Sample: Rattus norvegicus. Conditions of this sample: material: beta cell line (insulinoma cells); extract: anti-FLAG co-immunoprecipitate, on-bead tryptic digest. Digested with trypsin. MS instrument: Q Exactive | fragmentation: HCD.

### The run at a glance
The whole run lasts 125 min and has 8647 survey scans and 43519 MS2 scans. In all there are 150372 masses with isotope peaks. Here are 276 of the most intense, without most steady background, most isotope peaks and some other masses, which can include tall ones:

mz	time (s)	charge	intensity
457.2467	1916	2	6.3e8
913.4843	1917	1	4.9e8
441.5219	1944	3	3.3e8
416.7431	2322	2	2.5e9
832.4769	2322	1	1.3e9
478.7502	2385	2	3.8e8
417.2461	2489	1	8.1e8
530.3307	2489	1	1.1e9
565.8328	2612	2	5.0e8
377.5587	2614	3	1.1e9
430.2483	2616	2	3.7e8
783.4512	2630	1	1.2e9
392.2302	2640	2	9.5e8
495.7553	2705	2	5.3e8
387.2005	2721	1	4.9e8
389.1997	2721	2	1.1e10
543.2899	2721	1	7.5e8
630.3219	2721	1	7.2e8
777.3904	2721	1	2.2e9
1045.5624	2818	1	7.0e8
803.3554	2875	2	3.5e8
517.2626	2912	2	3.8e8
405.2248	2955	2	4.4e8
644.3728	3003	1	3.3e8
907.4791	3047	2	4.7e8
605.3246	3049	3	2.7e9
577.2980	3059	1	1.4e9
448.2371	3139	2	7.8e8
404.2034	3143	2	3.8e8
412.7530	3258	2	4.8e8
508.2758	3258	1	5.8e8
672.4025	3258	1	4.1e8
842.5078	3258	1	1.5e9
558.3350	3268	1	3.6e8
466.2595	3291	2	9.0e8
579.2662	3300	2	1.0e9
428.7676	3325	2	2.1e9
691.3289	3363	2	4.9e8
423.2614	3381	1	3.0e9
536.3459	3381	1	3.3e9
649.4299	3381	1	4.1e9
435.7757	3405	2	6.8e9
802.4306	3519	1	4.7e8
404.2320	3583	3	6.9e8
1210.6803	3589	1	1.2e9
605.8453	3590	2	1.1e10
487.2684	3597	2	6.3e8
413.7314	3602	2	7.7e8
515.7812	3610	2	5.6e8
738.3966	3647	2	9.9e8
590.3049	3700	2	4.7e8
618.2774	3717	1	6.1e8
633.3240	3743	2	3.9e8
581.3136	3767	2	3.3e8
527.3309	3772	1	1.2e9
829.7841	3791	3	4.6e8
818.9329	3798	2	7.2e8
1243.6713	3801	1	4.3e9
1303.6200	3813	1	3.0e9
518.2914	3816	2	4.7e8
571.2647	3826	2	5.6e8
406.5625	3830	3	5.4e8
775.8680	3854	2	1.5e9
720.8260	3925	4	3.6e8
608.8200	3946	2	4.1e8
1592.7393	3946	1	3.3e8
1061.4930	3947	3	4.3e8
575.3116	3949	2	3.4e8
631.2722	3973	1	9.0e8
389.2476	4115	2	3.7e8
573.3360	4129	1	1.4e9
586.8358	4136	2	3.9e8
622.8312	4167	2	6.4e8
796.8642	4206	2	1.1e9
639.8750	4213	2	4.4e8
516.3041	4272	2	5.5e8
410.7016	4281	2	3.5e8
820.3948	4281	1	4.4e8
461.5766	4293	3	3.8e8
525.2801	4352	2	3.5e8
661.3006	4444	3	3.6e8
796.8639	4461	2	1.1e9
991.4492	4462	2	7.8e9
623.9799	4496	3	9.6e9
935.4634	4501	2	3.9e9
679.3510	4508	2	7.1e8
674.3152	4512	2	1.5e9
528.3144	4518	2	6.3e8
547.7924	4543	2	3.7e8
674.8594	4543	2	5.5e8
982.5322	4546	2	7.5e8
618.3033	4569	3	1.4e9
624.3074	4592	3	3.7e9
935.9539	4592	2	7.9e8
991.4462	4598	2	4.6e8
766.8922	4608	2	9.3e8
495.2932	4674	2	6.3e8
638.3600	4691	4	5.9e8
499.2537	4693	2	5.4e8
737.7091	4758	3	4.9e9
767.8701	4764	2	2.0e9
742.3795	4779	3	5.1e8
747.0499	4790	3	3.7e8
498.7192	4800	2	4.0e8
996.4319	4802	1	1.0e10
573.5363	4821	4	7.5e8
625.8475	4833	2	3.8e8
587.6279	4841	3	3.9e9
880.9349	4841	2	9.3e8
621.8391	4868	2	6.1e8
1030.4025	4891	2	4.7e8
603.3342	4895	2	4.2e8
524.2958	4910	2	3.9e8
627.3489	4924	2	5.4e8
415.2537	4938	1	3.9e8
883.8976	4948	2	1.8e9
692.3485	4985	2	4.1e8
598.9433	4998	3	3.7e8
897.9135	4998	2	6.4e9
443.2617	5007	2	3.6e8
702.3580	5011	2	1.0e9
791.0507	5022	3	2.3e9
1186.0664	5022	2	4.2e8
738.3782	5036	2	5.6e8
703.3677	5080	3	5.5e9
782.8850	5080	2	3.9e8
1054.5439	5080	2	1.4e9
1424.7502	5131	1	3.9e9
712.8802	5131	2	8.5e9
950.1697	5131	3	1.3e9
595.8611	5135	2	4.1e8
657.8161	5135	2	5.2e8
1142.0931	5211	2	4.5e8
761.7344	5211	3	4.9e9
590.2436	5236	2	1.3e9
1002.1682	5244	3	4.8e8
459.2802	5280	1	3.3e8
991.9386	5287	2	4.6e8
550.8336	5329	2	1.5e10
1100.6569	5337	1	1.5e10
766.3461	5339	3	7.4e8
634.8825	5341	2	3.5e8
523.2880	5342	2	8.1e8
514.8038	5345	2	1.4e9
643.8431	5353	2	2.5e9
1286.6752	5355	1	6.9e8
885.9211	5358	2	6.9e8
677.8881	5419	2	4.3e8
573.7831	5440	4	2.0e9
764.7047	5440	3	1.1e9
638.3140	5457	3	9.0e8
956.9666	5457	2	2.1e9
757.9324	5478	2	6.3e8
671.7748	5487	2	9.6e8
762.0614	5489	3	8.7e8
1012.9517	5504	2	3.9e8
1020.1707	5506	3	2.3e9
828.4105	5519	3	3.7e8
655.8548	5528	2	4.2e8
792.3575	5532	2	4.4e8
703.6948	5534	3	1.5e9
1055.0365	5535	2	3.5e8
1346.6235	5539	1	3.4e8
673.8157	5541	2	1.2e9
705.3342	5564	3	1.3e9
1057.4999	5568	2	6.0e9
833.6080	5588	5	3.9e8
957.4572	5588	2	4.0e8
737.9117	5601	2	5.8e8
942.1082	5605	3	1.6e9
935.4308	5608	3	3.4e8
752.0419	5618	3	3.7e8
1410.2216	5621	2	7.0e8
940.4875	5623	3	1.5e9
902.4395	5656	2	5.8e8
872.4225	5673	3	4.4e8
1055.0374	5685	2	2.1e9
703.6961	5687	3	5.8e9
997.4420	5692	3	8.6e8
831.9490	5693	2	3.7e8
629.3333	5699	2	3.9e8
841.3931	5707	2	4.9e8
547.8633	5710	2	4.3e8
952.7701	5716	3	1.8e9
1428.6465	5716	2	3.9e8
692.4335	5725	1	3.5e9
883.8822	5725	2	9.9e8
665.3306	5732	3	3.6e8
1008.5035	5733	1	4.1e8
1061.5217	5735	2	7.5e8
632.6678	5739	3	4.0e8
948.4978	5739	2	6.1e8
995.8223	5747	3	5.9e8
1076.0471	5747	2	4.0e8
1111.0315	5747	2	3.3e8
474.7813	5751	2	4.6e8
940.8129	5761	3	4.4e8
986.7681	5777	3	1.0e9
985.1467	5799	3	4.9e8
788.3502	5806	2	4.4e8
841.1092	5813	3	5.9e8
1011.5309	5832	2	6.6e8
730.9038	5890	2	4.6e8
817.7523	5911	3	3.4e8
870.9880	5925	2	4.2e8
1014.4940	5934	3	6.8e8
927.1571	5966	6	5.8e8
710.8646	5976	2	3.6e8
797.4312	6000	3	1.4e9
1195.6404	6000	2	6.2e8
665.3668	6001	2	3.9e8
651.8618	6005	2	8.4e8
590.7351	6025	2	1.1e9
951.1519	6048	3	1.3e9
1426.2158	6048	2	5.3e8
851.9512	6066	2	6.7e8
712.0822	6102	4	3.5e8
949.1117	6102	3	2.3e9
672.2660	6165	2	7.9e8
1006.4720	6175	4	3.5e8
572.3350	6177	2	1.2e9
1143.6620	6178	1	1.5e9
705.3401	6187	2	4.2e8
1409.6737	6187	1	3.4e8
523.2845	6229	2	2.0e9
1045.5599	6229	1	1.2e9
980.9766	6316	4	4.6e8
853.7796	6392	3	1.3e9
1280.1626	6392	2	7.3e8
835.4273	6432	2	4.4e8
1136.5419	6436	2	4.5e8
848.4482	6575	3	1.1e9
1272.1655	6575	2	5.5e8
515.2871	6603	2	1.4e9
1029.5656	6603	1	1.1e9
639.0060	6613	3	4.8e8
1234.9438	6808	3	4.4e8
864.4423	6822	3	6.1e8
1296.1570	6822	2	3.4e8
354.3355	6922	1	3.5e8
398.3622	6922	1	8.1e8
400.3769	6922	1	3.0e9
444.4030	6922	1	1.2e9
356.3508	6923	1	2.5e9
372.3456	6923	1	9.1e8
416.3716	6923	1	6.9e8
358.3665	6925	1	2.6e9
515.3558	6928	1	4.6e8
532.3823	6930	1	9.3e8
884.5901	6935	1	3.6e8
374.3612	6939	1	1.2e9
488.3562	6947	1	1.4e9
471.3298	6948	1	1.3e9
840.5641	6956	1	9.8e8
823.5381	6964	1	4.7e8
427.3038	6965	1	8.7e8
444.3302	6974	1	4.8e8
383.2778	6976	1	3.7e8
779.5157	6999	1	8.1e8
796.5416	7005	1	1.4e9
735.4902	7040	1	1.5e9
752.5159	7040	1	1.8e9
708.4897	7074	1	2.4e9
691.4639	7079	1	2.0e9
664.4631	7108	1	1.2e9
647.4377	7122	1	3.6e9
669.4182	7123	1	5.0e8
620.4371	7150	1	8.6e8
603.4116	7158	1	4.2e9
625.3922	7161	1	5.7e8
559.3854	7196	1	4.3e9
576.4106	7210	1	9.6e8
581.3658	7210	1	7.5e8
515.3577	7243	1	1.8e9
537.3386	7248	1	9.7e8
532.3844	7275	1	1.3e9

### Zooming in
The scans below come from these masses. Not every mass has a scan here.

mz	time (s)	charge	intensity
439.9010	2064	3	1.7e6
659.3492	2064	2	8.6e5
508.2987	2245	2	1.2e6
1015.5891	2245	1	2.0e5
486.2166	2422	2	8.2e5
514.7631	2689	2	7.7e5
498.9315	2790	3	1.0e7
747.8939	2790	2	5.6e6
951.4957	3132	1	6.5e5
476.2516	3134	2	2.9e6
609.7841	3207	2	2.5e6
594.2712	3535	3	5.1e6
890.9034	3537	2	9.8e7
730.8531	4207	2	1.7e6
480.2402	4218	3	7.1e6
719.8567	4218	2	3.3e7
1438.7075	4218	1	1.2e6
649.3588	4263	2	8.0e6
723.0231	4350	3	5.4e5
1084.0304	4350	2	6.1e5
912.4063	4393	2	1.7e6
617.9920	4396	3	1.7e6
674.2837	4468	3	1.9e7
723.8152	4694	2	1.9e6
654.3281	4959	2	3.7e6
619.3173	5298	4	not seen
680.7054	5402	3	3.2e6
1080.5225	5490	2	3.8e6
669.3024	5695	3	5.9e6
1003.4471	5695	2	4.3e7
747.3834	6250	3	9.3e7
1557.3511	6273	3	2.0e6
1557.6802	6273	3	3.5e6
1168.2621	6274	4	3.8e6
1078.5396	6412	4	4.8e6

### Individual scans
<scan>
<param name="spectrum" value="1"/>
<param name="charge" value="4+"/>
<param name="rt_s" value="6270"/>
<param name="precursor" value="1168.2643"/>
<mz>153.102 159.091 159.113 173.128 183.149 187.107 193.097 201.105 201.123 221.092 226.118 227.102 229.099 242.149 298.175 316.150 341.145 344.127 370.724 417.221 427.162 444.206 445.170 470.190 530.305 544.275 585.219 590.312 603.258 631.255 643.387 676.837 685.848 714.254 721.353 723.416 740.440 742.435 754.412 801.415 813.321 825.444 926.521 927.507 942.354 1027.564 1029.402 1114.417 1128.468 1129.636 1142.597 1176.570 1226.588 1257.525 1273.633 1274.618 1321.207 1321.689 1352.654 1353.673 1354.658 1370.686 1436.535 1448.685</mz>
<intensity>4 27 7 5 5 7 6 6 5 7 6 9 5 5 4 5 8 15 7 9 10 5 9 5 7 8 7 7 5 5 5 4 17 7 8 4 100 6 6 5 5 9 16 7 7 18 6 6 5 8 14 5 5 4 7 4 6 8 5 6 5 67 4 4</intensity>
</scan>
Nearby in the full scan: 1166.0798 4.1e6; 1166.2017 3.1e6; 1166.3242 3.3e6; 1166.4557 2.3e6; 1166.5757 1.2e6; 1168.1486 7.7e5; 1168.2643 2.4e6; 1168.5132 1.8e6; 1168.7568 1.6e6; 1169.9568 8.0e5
Best candidate: SVEPQDEDEVEGDMLEDEEEEGHWEATALPMDTWPLLQNR via the M+1 peak 90%
Annotated peaks:
- 159.091: imm W
- 159.113: a2
- 187.107: b2
- 201.105: int. PM-CO
- 226.118: int. PQ
- 227.102: int. EP
- 229.099: int. PM
- 242.149: int. LQ
- 316.150: b3
- 341.145: int. PQD
- 344.127: int. PMD
- 370.724: y6++
- 417.221: y3
- 470.190: int. EPQD
- 530.305: y4
- 631.255: int. PMDTW
- 643.387: y5
- 676.837: y11-H2O++
- 685.848: y11++
- 714.254: int. PQDEDE
- 723.416: y6-NH3
- 740.440: y6
- 926.521: y7
- 1027.564: y8
- 1029.402: b9
- 1128.468: b10
- 1142.597: y9
- 1273.633: y10
- 1370.686: y11

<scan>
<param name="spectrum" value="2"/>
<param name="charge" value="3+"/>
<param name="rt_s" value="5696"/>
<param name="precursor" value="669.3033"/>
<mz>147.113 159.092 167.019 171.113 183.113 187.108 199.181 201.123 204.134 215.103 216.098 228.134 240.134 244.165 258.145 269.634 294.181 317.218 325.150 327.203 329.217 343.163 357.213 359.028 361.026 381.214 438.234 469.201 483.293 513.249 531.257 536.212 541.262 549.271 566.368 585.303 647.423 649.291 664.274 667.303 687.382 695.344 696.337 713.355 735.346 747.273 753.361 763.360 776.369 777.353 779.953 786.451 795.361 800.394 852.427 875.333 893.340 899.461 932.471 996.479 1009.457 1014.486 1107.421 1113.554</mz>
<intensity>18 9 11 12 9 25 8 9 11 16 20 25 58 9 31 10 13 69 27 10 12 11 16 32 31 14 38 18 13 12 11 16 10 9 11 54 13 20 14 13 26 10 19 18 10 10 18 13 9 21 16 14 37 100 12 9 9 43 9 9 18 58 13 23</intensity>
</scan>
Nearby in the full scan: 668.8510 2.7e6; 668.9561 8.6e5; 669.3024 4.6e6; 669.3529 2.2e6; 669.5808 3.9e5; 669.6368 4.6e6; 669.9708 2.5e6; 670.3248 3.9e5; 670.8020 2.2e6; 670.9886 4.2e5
Best candidate: LGGDGS(+79.97)PTQVDVSQFGSFK 95%
Annotated peaks:
- 147.113: y1
- 171.113: b2
- 187.108: int. VS
- 215.103: int. VD
- 216.098: int. SQ
- 228.134: b3
- 294.181: y2
- 325.150: b4-H2O
- 343.163: b4
- 381.214: y3
- 438.234: y4
- 469.201: b6-H3PO4
- 541.262: int. PTQVD
- 585.303: y5
- 667.303: b8-H3PO4
- 695.344: y6-H2O
- 696.337: y6-NH3
- 713.355: y6
- 747.273: b8-H2O
- 795.361: b9-H3PO4
- 800.394: y7
- 875.333: b9-H2O
- 893.340: b9
- 899.461: y8
- 996.479: y9-H2O
- 1009.457: b11-H3PO4
- 1014.486: y9
- 1113.554: y10

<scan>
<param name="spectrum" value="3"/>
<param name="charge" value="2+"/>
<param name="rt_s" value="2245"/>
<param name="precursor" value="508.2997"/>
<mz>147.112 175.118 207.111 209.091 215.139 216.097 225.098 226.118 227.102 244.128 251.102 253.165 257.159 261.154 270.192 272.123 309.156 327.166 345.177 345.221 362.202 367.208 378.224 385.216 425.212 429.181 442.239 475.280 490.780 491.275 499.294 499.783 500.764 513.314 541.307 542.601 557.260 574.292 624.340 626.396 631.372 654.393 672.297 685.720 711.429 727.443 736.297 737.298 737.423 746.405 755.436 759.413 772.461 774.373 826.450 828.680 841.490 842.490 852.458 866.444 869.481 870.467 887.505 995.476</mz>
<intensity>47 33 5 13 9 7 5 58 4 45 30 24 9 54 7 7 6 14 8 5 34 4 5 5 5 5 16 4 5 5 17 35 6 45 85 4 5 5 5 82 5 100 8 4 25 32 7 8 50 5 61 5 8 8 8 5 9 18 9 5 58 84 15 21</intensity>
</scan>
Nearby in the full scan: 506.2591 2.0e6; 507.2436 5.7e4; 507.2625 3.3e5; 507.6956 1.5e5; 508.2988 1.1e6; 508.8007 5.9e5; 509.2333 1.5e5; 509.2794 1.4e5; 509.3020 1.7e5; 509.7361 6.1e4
Best candidate: LRDGVITNK 99%
Annotated peaks:
- 147.112: y1
- 215.139: int. IT
- 216.097: int. TN
- 244.128: y2-NH3
- 253.165: b2-NH3
- 261.154: y2
- 270.192: b2
- 272.123: int. DGV
- 345.177: y3-NH3
- 362.202: y3
- 367.208: b3-H2O
- 378.224: b7++
- 385.216: b3
- 425.212: b4-NH3
- 442.239: b4
- 475.280: y4
- 499.294: precursor-H2O++
- 499.783: precursor-NH3++
- 513.314: a5
- 541.307: b5
- 626.396: a6
- 631.372: y6
- 654.393: b6
- 727.443: a7
- 737.423: b7-H2O
- 746.405: y7
- 755.436: b7
- 841.490: a8
- 852.458: b8-NH3
- 869.481: b8

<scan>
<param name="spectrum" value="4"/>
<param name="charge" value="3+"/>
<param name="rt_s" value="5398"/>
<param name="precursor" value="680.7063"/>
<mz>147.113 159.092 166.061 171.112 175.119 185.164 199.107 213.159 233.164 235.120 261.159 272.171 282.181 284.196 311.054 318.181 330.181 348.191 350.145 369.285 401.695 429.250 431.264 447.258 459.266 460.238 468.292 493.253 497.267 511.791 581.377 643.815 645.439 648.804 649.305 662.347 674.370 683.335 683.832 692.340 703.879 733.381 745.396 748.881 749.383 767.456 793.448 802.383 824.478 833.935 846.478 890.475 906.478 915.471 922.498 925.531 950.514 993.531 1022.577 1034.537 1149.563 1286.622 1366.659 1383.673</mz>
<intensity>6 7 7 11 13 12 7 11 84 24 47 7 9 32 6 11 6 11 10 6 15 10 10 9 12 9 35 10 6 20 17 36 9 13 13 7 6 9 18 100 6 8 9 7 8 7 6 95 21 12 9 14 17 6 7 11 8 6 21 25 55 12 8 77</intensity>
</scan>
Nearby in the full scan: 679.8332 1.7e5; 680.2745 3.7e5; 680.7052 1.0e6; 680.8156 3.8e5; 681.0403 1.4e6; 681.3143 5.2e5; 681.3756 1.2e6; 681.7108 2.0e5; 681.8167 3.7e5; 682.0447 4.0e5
Best candidate: IFIGLIPHDQSNFVNGIR 99%
Annotated peaks:
- 171.112: int. IG
- 175.119: y1
- 233.164: a2
- 235.120: int. PH
- 261.159: b2
- 284.196: int. IGL
- 318.181: int. FIG
- 350.145: int. PHD
- 431.264: b4
- 459.266: y4
- 643.815: y11++
- 683.335: y12-H2O++
- 683.832: y12-NH3++
- 692.340: y12++
- 733.381: b13-NH3++
- 748.881: y13++
- 749.383: y13++ isotope
- 833.935: y15++
- 890.475: y16++
- 906.478: y8
- 1034.537: y9
- 1149.563: y10
- 1286.622: y11
- 1366.659: y12-NH3
- 1383.673: y12

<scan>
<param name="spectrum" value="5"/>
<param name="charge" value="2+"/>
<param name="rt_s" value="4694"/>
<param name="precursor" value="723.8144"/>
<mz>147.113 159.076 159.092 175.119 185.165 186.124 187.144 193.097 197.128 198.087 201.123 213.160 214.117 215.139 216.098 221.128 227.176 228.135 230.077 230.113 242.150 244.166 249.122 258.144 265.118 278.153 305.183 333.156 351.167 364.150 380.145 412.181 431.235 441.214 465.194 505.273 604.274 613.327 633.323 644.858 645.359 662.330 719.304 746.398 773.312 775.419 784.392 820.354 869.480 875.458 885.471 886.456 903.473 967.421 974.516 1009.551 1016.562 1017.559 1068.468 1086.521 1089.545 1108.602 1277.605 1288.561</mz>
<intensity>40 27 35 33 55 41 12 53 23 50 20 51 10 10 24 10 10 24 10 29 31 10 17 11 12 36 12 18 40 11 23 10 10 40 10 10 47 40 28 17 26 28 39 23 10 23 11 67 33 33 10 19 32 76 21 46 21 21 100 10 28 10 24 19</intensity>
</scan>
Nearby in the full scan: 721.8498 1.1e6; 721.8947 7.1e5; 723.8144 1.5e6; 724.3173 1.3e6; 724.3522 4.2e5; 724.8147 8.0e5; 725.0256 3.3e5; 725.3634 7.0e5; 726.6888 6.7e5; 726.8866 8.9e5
Best candidate: ASGYTFTDYYMK 99%
Annotated peaks:
- 147.113: y1
- 159.076: b2
- 198.087: b3-H2O
- 216.098: b3
- 278.153: y2
- 364.150: int. FTD
- 380.145: int. TDY
- 441.214: y3
- 465.194: int. TFTD
- 604.274: y4
- 719.304: y5
- 820.354: y6
- 967.421: y7
- 1068.468: y8
- 1288.561: y10

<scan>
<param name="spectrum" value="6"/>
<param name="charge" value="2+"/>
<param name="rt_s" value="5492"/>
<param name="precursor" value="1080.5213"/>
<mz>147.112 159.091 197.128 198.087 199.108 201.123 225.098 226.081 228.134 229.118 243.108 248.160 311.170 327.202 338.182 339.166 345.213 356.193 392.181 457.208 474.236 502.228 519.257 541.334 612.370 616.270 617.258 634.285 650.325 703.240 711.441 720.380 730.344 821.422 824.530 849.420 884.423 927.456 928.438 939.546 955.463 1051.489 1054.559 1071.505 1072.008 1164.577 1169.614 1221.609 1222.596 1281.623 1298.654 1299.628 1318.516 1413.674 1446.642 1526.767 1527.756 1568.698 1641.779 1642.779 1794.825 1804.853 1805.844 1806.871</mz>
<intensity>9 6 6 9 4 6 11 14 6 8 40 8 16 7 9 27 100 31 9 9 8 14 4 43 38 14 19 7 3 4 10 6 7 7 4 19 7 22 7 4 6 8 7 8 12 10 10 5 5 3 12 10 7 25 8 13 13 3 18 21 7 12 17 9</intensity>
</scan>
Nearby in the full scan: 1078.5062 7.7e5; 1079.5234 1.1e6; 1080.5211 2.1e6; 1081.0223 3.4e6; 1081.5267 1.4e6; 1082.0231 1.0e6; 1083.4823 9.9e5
Best candidate: QNLYDLDEDDDIVAPVPTK 99%
Annotated peaks:
- 147.112: y1
- 197.128: int. PV
- 199.108: int. PT
- 201.123: int. DL-CO
- 225.098: b2-H2O
- 226.081: b2-NH3
- 228.134: int. NL
- 229.118: int. DL
- 243.108: b2
- 248.160: y2
- 327.202: y3-H2O
- 338.182: b3-H2O
- 339.166: b3-NH3
- 345.213: y3
- 356.193: b3
- 392.181: int. LYD
- 502.228: b4-NH3
- 519.257: b4
- 541.334: y5
- 612.370: y6
- 616.270: b5-H2O
- 617.258: b5-NH3
- 634.285: b5
- 711.441: y7
- 730.344: b6-NH3
- 824.530: y8
- 939.546: y9
- 1071.505: precursor-H2O++
- 1072.008: precursor-NH3++
- 1169.614: y11
- 1281.623: y12-NH3
- 1298.654: y12
- 1318.516: b11-H2O
- 1413.674: y13
- 1526.767: y14
- 1641.779: y15
- 1642.779: y15 isotope
- 1804.853: y16
- 1805.844: y16 isotope

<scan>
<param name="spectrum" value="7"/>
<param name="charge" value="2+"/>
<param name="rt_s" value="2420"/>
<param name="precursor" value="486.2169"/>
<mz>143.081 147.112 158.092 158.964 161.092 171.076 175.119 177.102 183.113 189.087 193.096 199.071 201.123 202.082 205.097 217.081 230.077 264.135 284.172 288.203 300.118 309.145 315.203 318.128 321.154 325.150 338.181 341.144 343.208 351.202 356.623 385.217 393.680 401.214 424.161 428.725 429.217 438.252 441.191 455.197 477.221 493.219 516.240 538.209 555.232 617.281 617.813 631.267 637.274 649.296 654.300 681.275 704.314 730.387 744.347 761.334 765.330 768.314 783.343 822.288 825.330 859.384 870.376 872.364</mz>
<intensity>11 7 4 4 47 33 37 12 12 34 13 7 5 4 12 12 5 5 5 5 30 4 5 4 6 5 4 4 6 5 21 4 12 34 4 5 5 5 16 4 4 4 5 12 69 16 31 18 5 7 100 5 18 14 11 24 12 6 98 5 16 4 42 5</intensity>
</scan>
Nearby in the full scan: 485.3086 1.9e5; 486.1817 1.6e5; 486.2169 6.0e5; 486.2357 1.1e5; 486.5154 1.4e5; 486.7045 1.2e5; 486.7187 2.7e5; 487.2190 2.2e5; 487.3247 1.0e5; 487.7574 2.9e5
Best candidate: TSEVNCYR 99%
Annotated peaks:
- 158.092: y1-NH3
- 161.092: a2
- 171.076: b2-H2O
- 175.119: y1
- 189.087: b2
- 199.071: int. SE-H2O
- 217.081: int. SE
- 300.118: b3-H2O
- 318.128: b3
- 321.154: y2-NH3
- 338.181: y2
- 424.161: y3-NH3
- 441.191: y3
- 538.209: y4-NH3
- 555.232: y4
- 637.274: y5-NH3
- 654.300: y5
- 765.330: y6-H2O
- 783.343: y6
- 870.376: y7

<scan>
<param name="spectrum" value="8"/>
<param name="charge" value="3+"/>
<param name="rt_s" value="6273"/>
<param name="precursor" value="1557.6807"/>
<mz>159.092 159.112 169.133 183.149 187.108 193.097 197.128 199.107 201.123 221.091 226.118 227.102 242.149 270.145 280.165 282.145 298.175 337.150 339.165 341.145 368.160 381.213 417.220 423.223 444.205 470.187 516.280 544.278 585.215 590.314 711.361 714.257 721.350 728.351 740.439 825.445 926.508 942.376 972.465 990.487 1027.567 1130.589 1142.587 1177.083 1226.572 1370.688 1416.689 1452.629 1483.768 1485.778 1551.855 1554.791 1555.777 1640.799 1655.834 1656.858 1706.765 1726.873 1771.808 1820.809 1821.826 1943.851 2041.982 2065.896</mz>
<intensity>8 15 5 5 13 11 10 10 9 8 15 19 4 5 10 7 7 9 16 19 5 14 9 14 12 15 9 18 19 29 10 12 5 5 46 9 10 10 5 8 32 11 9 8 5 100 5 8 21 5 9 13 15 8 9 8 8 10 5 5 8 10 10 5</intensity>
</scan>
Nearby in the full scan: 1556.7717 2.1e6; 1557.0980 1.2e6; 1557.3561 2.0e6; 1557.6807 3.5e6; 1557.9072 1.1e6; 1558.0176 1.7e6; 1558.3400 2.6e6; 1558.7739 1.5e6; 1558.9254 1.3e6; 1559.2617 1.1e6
Best candidate: SVEPQDEDEVEGDMLEDEEEEGHWEATALPMDTWPLLQNR via the M+2 peak 90%
Annotated peaks:
- 159.092: imm W
- 159.112: a2
- 187.108: b2
- 199.107: int. EP-CO
- 226.118: int. PQ
- 227.102: int. EP
- 242.149: int. LQ
- 341.145: int. PQD
- 417.220: y3
- 470.187: int. EPQD
- 585.215: int. PQDED
- 714.257: int. PQDEDE
- 740.439: y6
- 926.508: y7
- 1027.567: y8
- 1142.587: y9
- 1370.688: y11
- 1483.768: y12
- 1554.791: y13
- 1655.834: y14
- 1706.765: y29++
- 1726.873: y15
- 1820.809: y31++
- 2041.982: y17

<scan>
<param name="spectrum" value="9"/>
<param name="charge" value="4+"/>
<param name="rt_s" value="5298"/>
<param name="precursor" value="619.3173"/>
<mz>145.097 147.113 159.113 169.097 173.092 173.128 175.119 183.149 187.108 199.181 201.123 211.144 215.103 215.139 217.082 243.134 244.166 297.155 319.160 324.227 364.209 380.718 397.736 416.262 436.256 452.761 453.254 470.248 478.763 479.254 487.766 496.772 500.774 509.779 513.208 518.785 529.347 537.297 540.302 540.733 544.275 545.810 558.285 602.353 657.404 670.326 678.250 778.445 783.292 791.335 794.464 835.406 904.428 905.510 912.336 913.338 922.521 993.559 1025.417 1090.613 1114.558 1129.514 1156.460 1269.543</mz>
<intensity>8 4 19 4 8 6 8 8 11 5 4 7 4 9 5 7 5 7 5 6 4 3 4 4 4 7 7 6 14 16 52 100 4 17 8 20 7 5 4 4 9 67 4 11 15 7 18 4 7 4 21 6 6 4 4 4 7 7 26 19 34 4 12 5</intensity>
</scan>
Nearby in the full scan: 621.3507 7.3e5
Best candidate: IEAAHCLACDMLIPAQHQLLQR 90%
Annotated peaks:
- 175.119: y1
- 215.139: a2
- 243.134: b2
- 297.155: int. PAQ
- 324.227: int. LIP
- 364.209: y9+++
- 397.736: y6++
- 416.262: y3
- 453.254: y7-NH3++
- 529.347: y4
- 537.297: y9-NH3++
- 545.810: y9++
- 602.353: y10++
- 657.404: y5
- 794.464: y6
- 922.521: y7
- 993.559: y8
- 1090.613: y9

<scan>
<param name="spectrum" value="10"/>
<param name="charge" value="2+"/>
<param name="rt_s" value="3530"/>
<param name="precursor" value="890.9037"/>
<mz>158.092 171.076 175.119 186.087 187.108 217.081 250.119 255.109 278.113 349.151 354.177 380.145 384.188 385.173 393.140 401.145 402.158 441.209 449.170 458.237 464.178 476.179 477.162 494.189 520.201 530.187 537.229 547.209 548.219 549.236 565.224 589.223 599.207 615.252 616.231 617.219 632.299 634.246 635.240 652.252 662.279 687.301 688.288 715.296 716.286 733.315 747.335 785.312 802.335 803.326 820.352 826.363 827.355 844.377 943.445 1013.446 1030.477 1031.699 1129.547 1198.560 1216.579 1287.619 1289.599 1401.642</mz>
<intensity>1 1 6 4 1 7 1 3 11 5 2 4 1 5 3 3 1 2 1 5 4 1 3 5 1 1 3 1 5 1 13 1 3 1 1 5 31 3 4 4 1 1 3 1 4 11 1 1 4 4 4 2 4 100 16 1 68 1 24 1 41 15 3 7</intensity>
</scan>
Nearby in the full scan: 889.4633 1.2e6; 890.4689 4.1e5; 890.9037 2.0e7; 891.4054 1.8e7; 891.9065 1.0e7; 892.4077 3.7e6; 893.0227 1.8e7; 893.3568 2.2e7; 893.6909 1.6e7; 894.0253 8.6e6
Best candidate: TDYNASVSVPDSSGPER 99%
Annotated peaks:
- 158.092: y1-NH3
- 175.119: y1
- 186.087: int. NA
- 187.108: int. SV
- 217.081: b2
- 250.119: int. YN-CO
- 278.113: int. YN
- 349.151: int. YNA
- 380.145: b3
- 384.188: y3-NH3
- 393.140: int. DYN
- 441.209: y4-NH3
- 458.237: y4
- 464.178: int. DYNA
- 476.179: b4-H2O
- 477.162: b4-NH3
- 494.189: b4
- 537.229: a5
- 547.209: b5-H2O
- 565.224: b5
- 632.299: y6
- 634.246: b6-H2O
- 652.252: b6
- 733.315: b7-H2O
- 820.352: b8-H2O
- 826.363: y8-H2O
- 827.355: y8-NH3
- 844.377: y8
- 943.445: y9
- 1013.446: y10-NH3
- 1030.477: y10
- 1129.547: y11
- 1198.560: y12-H2O
- 1216.579: y12
- 1287.619: y13

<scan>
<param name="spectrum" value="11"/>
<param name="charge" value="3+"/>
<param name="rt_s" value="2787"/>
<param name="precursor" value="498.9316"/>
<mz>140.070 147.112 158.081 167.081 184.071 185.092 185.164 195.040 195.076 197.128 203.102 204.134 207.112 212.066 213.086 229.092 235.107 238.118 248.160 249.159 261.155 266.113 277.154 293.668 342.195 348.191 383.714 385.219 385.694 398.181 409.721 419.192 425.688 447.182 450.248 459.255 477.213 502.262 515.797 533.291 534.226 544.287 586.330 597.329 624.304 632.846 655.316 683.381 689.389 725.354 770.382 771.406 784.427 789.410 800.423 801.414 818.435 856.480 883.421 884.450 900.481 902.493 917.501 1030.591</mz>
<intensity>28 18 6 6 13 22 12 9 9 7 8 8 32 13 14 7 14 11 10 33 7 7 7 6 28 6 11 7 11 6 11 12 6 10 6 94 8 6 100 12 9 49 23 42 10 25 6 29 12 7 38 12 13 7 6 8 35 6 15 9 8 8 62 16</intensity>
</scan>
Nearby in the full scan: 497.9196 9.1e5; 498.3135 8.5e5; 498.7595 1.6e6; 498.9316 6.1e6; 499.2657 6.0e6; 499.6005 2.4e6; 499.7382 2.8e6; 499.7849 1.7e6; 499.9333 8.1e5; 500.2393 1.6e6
Best candidate: ETAYIVERPSTTK 99%
Annotated peaks:
- 147.112: y1
- 167.081: int. PS-H2O
- 185.092: int. PS
- 203.102: a2
- 207.112: int. AY-CO
- 213.086: b2-H2O
- 235.107: int. AY
- 248.160: y2
- 249.159: int. YI-CO
- 277.154: int. YI
- 348.191: int. AYI
- 385.219: int. VER
- 409.721: y7++
- 447.182: b4-H2O
- 450.248: y8-H2O++
- 459.255: y8++
- 515.797: y9++
- 533.291: y5
- 597.329: y10++
- 632.846: y11++
- 689.389: y6
- 800.423: y7-H2O
- 801.414: y7-NH3
- 818.435: y7
- 900.481: y8-NH3
- 917.501: y8
- 1030.591: y9

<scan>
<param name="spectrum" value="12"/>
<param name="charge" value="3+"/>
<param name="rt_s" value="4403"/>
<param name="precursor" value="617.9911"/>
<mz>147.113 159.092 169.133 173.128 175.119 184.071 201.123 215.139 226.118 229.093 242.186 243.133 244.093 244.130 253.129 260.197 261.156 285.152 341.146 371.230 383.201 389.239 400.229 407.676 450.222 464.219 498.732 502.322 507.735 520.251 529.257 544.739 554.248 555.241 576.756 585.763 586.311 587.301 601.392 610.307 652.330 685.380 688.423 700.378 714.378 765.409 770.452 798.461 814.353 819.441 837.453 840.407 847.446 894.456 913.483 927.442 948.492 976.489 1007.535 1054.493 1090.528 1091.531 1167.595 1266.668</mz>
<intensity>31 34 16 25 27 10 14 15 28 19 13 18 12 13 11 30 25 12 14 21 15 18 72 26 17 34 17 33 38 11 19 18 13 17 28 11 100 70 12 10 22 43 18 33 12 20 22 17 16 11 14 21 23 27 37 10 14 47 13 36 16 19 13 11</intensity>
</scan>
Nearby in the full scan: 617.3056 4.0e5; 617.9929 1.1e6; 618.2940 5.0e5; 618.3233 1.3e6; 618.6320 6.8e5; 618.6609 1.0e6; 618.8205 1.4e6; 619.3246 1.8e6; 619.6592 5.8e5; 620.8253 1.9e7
Best candidate: LKEEPQDVDLVWPQR 99%
Annotated peaks:
- 159.092: imm W
- 175.119: y1
- 242.186: b2
- 341.146: int. PQD
- 371.230: b3
- 383.201: y3-NH3
- 400.229: y3
- 555.241: int. PQDVD
- 586.311: y4
- 685.380: y5
- 798.461: y6
- 840.407: b7
- 913.483: y7
- 1054.493: b9
- 1167.595: b10
- 1266.668: b11

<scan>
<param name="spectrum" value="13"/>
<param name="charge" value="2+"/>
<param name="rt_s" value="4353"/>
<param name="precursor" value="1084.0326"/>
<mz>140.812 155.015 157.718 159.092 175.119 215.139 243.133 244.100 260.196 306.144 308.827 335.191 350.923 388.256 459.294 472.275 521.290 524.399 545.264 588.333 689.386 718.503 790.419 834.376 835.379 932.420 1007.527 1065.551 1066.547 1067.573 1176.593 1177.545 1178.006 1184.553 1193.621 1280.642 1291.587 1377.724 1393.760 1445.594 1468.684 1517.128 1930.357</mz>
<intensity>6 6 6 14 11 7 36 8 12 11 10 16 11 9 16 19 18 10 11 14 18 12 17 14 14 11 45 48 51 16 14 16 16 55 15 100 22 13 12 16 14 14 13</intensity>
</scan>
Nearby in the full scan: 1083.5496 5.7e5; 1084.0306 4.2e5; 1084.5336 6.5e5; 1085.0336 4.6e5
Best candidate: LEESSNNLSQFQTTEAQLK 99%
Annotated peaks:
- 215.139: a2
- 243.133: b2
- 260.196: y2
- 388.256: y3
- 459.294: y4
- 588.333: y5
- 689.386: y6
- 790.419: y7
- 1065.551: y9
- 1066.547: y9 isotope
- 1176.593: y10-NH3
- 1193.621: y10
- 1280.642: y11
- 1393.760: y12

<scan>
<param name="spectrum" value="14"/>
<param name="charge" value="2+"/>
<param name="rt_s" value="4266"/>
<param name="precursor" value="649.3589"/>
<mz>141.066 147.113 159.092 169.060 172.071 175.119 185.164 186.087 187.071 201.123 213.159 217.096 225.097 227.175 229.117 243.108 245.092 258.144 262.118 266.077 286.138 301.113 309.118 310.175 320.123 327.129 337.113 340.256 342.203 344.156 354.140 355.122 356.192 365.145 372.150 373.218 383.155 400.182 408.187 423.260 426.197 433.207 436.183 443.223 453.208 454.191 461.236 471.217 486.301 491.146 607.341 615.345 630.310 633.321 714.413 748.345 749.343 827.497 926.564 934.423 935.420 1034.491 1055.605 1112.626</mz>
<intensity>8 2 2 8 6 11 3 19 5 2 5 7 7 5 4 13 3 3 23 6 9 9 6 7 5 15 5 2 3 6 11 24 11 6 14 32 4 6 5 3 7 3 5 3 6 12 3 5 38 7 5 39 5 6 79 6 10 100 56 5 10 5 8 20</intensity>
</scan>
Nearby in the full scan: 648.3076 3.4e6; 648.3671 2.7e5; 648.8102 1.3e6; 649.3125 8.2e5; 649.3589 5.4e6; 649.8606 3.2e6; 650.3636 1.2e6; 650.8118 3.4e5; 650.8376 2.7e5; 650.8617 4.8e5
Best candidate: ANGEVIVEIPTR 99%
Annotated peaks:
- 169.060: b2-NH3
- 172.071: int. NG
- 175.119: y1
- 185.164: int. VI-CO
- 186.087: b2
- 187.071: int. GE
- 201.123: int. EV-CO
- 213.159: int. VI
- 225.097: b3-H2O
- 229.117: int. EV
- 243.108: b3
- 286.138: int. GEV
- 301.113: int. NGE
- 342.203: int. EVI
- 344.156: a4
- 354.140: b4-H2O
- 355.122: b4-NH3
- 356.192: y3-NH3
- 372.150: b4
- 373.218: y3
- 400.182: int. NGEV
- 443.223: a5
- 453.208: b5-H2O
- 454.191: b5-NH3
- 471.217: b5
- 486.301: y4
- 615.345: y5
- 714.413: y6
- 827.497: y7
- 926.564: y8
- 1055.605: y9
- 1112.626: y10
Likely also present: FNVWDTAGQEK, charge 2, m/z 647.81; its peaks: y1 147.113, b2 262.118, y4 461.236, y6 633.321, y7 748.345, y8 934.423

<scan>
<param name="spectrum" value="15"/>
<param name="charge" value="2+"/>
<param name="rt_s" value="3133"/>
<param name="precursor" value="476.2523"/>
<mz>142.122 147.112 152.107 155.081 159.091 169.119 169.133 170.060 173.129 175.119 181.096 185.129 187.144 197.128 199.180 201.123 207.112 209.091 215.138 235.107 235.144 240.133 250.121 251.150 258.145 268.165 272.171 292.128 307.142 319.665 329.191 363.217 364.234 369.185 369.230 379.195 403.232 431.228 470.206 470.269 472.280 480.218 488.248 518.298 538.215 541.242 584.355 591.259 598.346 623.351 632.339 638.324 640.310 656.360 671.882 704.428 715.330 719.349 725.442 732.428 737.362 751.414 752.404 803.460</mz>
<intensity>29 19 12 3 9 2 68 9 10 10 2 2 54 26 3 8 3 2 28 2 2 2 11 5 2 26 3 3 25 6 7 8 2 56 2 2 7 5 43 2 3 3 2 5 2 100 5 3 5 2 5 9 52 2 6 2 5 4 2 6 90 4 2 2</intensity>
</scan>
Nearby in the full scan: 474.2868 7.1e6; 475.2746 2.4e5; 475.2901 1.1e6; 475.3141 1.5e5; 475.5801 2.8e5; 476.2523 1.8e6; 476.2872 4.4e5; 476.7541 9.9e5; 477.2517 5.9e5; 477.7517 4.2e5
Best candidate: LTPVAYGCK 99%
Annotated peaks:
- 147.112: y1
- 187.144: a2
- 197.128: b2-H2O
- 207.112: int. AY-CO
- 215.138: b2
- 235.107: int. AY
- 250.121: y2
- 268.165: int. PVA
- 292.128: int. AYG
- 307.142: y3
- 369.185: y7++
- 431.228: int. PVAY
- 470.206: y4
- 488.248: int. PVAYG
- 541.242: y5
- 591.259: int. PVAYGC
- 640.310: y6
- 737.362: y7

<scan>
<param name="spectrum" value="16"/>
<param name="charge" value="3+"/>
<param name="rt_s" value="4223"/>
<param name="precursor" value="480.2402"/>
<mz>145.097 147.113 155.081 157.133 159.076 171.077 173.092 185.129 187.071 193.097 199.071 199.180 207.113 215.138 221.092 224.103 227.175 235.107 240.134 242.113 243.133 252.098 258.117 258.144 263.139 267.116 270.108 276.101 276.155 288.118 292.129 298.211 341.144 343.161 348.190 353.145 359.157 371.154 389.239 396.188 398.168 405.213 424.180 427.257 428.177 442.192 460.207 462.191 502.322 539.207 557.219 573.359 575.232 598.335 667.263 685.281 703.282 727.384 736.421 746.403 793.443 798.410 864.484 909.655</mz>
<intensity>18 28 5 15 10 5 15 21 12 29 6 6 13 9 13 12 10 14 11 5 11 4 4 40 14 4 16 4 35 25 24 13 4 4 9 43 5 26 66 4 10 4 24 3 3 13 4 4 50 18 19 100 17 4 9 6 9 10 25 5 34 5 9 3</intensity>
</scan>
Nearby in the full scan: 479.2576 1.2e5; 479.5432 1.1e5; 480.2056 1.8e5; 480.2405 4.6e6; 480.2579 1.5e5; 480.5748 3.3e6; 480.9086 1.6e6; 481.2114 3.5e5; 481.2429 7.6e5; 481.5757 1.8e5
Best candidate: ESATADAGYAILEK 99%
Annotated peaks:
- 145.097: int. AT-CO
- 147.113: y1
- 155.081: int. AT-H2O
- 157.133: int. AI-CO
- 159.076: int. SA
- 173.092: int. AT
- 185.129: int. AI
- 187.071: int. AD
- 193.097: int. GY-CO
- 199.071: b2-H2O
- 199.180: int. IL-CO
- 207.113: int. YA-CO
- 215.138: int. LE-CO
- 221.092: int. GY
- 227.175: int. IL
- 235.107: int. YA
- 243.133: int. LE
- 258.144: y2-H2O
- 270.108: b3-H2O
- 276.155: y2
- 288.118: b3
- 292.129: int. AGY
- 298.211: int. AIL
- 348.190: int. YAI
- 359.157: int. ATAD
- 371.154: b4-H2O
- 389.239: y3
- 405.213: int. GYAI
- 427.257: int. AILE
- 442.192: b5-H2O
- 460.207: b5
- 502.322: y4
- 557.219: b6-H2O
- 573.359: y5
- 575.232: b6
- 685.281: b8-H2O
- 703.282: b8
- 736.421: y6
- 793.443: y7
- 864.484: y8

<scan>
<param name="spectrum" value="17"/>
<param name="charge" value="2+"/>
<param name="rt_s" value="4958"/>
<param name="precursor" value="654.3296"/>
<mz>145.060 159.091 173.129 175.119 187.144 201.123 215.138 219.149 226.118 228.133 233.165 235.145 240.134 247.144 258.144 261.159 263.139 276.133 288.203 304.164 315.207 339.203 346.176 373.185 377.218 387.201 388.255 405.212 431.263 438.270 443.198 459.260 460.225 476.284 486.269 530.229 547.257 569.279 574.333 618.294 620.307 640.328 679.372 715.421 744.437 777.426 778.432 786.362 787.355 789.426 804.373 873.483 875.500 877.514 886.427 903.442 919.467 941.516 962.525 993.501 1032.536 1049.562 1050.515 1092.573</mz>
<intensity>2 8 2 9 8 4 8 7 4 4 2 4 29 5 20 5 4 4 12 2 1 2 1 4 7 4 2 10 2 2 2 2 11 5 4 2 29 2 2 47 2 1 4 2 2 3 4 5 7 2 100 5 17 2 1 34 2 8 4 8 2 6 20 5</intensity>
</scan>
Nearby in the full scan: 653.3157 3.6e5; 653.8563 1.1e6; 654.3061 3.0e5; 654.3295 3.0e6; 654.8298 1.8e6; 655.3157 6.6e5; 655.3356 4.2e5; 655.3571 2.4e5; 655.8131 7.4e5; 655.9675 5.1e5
Best candidate: GSIFVWASGNGGR 99%
Annotated peaks:
- 145.060: b2
- 159.091: imm W
- 173.129: int. SI-CO
- 175.119: y1
- 201.123: int. SI
- 219.149: int. FV-CO
- 233.165: int. IF-CO
- 240.134: b3-H2O
- 247.144: int. FV
- 258.144: b3
- 261.159: int. IF
- 377.218: a4
- 387.201: b4-H2O
- 405.212: b4
- 443.198: y5-NH3
- 460.225: y5
- 486.269: b5-H2O
- 530.229: y6-NH3
- 547.257: y6
- 618.294: y7
- 786.362: y8-H2O
- 804.373: y8
- 903.442: y9
- 1050.515: y10

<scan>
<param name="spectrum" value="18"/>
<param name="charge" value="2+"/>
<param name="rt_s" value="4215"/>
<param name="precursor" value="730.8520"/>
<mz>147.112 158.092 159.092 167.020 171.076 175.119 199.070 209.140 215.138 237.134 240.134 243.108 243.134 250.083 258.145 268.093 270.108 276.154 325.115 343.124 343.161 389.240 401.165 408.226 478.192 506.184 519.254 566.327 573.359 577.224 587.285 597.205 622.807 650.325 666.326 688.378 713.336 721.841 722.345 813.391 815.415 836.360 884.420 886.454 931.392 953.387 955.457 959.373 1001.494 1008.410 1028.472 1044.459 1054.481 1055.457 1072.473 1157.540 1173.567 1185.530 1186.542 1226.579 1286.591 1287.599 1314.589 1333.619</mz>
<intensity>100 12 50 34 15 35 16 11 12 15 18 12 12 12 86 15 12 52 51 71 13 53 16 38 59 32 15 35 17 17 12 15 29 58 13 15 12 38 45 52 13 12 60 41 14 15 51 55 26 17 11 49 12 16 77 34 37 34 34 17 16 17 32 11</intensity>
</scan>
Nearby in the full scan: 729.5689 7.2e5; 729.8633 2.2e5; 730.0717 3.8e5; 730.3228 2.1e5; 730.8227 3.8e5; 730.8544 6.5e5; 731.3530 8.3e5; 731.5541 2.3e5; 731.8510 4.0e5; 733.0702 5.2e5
Relative to scan 16, the neutral mass is about 21.99 Da heavier. Recurring here: that scan's y1, y2, y3 and y5.
Best candidate: ESATADAGYAILEK with a sodium ion in place of a proton (+21.982 Da); the site is not settled 90%
Annotated peaks:
- 147.112: y1
- 199.070: b2-H2O
- 258.145: y2-H2O
- 270.108: b3-H2O
- 276.154: y2
- 389.240: y3
- 573.359: y5
- 587.285: y11++
- 597.205: b6
- 622.807: y12++
- 666.326: y13++
- 721.841: precursor-H2O++
- 722.345: precursor-NH3++
- 959.373: b10
- 1001.494: y9
- 1044.459: a11
- 1072.473: b11
- 1157.540: a12
- 1173.567: y11
- 1185.530: b12
- 1186.542: b12 isotope
- 1226.579: y12-H2O
- 1286.591: a13
- 1287.599: a13 isotope
- 1314.589: b13

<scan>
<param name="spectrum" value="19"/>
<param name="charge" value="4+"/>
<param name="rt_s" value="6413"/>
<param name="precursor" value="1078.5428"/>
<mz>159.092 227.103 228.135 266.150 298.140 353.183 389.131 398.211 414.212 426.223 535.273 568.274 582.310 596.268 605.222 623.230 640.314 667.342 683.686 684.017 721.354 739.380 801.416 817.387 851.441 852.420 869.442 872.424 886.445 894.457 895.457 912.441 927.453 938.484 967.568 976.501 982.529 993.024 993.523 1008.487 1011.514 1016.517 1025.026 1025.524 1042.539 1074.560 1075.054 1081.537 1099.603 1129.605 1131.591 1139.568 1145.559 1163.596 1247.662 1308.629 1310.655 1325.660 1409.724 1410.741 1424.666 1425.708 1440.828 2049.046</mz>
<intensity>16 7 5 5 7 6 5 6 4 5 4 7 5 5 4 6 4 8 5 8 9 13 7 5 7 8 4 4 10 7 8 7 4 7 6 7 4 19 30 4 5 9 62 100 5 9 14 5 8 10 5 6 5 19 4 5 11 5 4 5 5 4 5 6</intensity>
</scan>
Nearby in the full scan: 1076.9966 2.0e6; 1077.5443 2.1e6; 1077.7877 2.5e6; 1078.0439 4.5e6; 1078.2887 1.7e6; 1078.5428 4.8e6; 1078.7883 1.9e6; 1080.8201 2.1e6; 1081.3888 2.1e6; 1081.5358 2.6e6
Best candidate: no confident match

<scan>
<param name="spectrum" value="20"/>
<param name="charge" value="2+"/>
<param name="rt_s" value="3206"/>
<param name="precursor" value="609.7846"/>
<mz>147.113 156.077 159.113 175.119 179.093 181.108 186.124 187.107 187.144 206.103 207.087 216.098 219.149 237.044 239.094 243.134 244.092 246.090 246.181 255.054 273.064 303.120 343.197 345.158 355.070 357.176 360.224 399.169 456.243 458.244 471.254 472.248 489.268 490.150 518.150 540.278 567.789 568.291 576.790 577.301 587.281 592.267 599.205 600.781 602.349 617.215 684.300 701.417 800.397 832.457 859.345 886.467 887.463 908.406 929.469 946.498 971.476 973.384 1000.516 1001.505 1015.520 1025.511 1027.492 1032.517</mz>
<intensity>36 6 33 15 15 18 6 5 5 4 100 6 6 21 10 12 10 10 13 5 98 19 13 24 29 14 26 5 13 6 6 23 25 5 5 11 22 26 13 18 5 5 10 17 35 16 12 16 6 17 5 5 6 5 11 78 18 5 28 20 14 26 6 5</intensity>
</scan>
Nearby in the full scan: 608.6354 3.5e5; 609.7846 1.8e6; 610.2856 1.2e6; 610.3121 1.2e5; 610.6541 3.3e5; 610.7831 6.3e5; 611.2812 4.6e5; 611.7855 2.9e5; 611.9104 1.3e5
Best candidate: HC(+31.99)NMVLENVK 90%
Annotated peaks:
- 147.113: y1
- 216.098: int. EN-CO
- 243.134: int. LE
- 244.092: int. EN
- 246.090: int. NM
- 246.181: y2
- 255.054: b2-H2O
- 273.064: b2
- 343.197: y3-NH3
- 345.158: int. NMV
- 357.176: int. LEN
- 360.224: y3
- 456.243: int. VLEN
- 458.244: int. NMVL
- 471.254: y4-H2O
- 489.268: y4
- 490.150: a4
- 518.150: b4
- 599.205: b5-H2O
- 600.781: precursor-H2O++
- 602.349: y5
- 617.215: b5
- 701.417: y6
- 832.457: y7
- 859.345: b7
- 929.469: y8-NH3
- 946.498: y8
- 973.384: b8

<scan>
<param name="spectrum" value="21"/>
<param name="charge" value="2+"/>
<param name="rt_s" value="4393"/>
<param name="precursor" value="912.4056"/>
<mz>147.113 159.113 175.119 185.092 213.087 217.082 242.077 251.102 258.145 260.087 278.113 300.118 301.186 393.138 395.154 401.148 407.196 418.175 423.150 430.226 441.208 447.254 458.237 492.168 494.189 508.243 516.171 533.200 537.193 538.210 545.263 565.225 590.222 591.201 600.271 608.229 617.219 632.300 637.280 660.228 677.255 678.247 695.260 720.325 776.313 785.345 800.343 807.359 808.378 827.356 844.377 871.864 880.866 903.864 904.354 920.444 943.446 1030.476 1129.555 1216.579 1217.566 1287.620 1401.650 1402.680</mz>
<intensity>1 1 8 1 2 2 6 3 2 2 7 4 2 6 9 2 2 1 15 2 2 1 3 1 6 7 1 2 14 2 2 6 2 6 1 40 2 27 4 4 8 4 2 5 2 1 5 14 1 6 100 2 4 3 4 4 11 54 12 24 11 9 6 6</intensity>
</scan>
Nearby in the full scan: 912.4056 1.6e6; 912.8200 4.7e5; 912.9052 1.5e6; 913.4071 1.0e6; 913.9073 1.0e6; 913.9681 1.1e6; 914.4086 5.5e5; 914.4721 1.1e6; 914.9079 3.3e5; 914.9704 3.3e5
Relative to scan 10, this peptide measures about 43.00 Da heavier. Shared peaks include scan 10's y4, y6, y8, y9, y10, y11, y12 and y13. Moved by the same mass: scan 10's b2 to 260.087, b3 to 423.150, b4 to 537.193, b5 to 608.229, b6 to 695.260.
Best candidate: (+43.01)-TDYNASVSVPDSSGPER 90%
Annotated peaks:
- 175.119: y1
- 185.092: int. PD-CO
- 213.087: int. PD
- 242.077: b2-H2O
- 258.145: int. ASV
- 260.087: b2
- 278.113: int. YN
- 300.118: int. PDS
- 393.138: int. DYN
- 395.154: a3
- 423.150: b3
- 441.208: y4-NH3
- 458.237: y4
- 537.193: b4
- 545.263: y5
- 590.222: b5-H2O
- 591.201: b5-NH3
- 608.229: b5
- 632.300: y6
- 677.255: b6-H2O
- 695.260: b6
- 776.313: b7-H2O
- 827.356: y8-NH3
- 844.377: y8
- 943.446: y9
- 1030.476: y10
- 1129.555: y11
- 1216.579: y12
- 1287.620: y13
- 1401.650: y14

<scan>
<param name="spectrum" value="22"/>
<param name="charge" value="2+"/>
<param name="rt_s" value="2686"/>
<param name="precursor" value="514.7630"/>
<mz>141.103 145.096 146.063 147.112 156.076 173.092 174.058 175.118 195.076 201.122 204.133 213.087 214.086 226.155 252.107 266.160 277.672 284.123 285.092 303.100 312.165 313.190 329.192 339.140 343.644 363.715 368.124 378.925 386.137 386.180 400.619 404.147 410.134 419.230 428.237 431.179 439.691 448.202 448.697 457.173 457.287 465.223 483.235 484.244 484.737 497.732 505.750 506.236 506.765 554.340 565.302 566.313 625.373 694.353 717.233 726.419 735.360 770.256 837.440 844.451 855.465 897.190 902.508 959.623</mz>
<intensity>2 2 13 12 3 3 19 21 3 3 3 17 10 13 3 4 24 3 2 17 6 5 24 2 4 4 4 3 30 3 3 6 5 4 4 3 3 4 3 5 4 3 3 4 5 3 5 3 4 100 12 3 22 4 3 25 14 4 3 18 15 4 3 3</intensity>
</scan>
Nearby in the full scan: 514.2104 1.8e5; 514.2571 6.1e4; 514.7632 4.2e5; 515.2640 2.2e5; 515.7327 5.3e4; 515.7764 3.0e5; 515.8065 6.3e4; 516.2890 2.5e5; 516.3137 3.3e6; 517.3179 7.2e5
Best candidate: (+42.01)-METSIHLR 30%
Annotated peaks:
- 146.063: a1
- 174.058: b1
- 175.118: y1
- 285.092: b2-H2O
- 303.100: b2
- 313.190: y5++
- 363.715: y6++
- 386.137: b3-H2O
- 404.147: b3
- 419.230: y7-H2O++
- 428.237: y7++
- 505.750: precursor-H2O++
- 625.373: y5
- 726.419: y6
- 855.465: y7

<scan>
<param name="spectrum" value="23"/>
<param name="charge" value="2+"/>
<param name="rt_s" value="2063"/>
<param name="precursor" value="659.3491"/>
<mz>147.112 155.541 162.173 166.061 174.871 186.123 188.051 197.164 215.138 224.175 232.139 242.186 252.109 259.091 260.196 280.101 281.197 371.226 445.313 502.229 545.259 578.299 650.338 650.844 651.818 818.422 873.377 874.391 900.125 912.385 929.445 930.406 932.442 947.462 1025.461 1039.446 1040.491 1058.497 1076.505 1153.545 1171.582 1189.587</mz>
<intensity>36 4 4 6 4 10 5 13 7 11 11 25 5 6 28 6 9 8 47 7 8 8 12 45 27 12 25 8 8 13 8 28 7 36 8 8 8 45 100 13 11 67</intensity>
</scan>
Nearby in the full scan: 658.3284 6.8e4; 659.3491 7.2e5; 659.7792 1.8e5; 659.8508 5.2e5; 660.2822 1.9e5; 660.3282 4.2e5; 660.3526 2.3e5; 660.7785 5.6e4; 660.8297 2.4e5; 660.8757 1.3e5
Best candidate: KLEEEEDGKLK 99%
Annotated peaks:
- 147.112: y1
- 186.123: int. GK
- 224.175: b2-H2O
- 242.186: b2
- 259.091: int. EE
- 260.196: y2
- 371.226: b3
- 445.313: y4
- 650.338: precursor-H2O++
- 818.422: y7
- 873.377: b7
- 912.385: b8-H2O
- 929.445: y8-H2O
- 930.406: b8
- 947.462: y8
- 1040.491: b9-H2O
- 1058.497: b9
- 1076.505: y9
- 1171.582: b10
- 1189.587: y10

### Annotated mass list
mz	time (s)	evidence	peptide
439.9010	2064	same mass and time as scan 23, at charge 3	KLEEEEDGKLK
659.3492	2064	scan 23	KLEEEEDGKLK
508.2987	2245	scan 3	LRDGVITNK
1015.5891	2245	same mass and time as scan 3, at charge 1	LRDGVITNK
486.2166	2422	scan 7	TSEVNCYR
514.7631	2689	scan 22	(+42.01)-METSIHLR (only a guess)
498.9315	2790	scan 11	ETAYIVERPSTTK
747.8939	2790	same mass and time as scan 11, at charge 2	ETAYIVERPSTTK
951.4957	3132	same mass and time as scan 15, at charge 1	LTPVAYGCK
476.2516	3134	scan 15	LTPVAYGCK
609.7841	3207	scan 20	HC(+31.99)NMVLENVK
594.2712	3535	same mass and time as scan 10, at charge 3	TDYNASVSVPDSSGPER
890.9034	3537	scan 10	TDYNASVSVPDSSGPER
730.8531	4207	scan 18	ESATADAGYAILEK with a sodium ion in place of a proton (+21.982 Da); the site is not settled
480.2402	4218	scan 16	ESATADAGYAILEK
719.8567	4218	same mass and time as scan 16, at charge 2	ESATADAGYAILEK
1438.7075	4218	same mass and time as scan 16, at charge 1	ESATADAGYAILEK
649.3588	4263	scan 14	ANGEVIVEIPTR
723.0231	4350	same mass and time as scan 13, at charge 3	LEESSNNLSQFQTTEAQLK
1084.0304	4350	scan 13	LEESSNNLSQFQTTEAQLK
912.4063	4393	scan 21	(+43.01)-TDYNASVSVPDSSGPER
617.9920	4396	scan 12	LKEEPQDVDLVWPQR
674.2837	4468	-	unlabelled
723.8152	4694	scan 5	ASGYTFTDYYMK
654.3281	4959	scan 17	GSIFVWASGNGGR
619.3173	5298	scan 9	IEAAHCLACDMLIPAQHQLLQR
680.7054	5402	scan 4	IFIGLIPHDQSNFVNGIR
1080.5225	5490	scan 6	QNLYDLDEDDDIVAPVPTK
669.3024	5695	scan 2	LGGDGS(+79.97)PTQVDVSQFGSFK
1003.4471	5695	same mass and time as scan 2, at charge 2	LGGDGS(+79.97)PTQVDVSQFGSFK
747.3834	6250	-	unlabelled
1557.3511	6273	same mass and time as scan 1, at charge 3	SVEPQDEDEVEGDMLEDEEEEGHWEATALPMDTWPLLQNR via the M+1 peak
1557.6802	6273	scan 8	SVEPQDEDEVEGDMLEDEEEEGHWEATALPMDTWPLLQNR via the M+2 peak
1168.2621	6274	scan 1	SVEPQDEDEVEGDMLEDEEEEGHWEATALPMDTWPLLQNR via the M+1 peak
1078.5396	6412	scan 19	unlabelled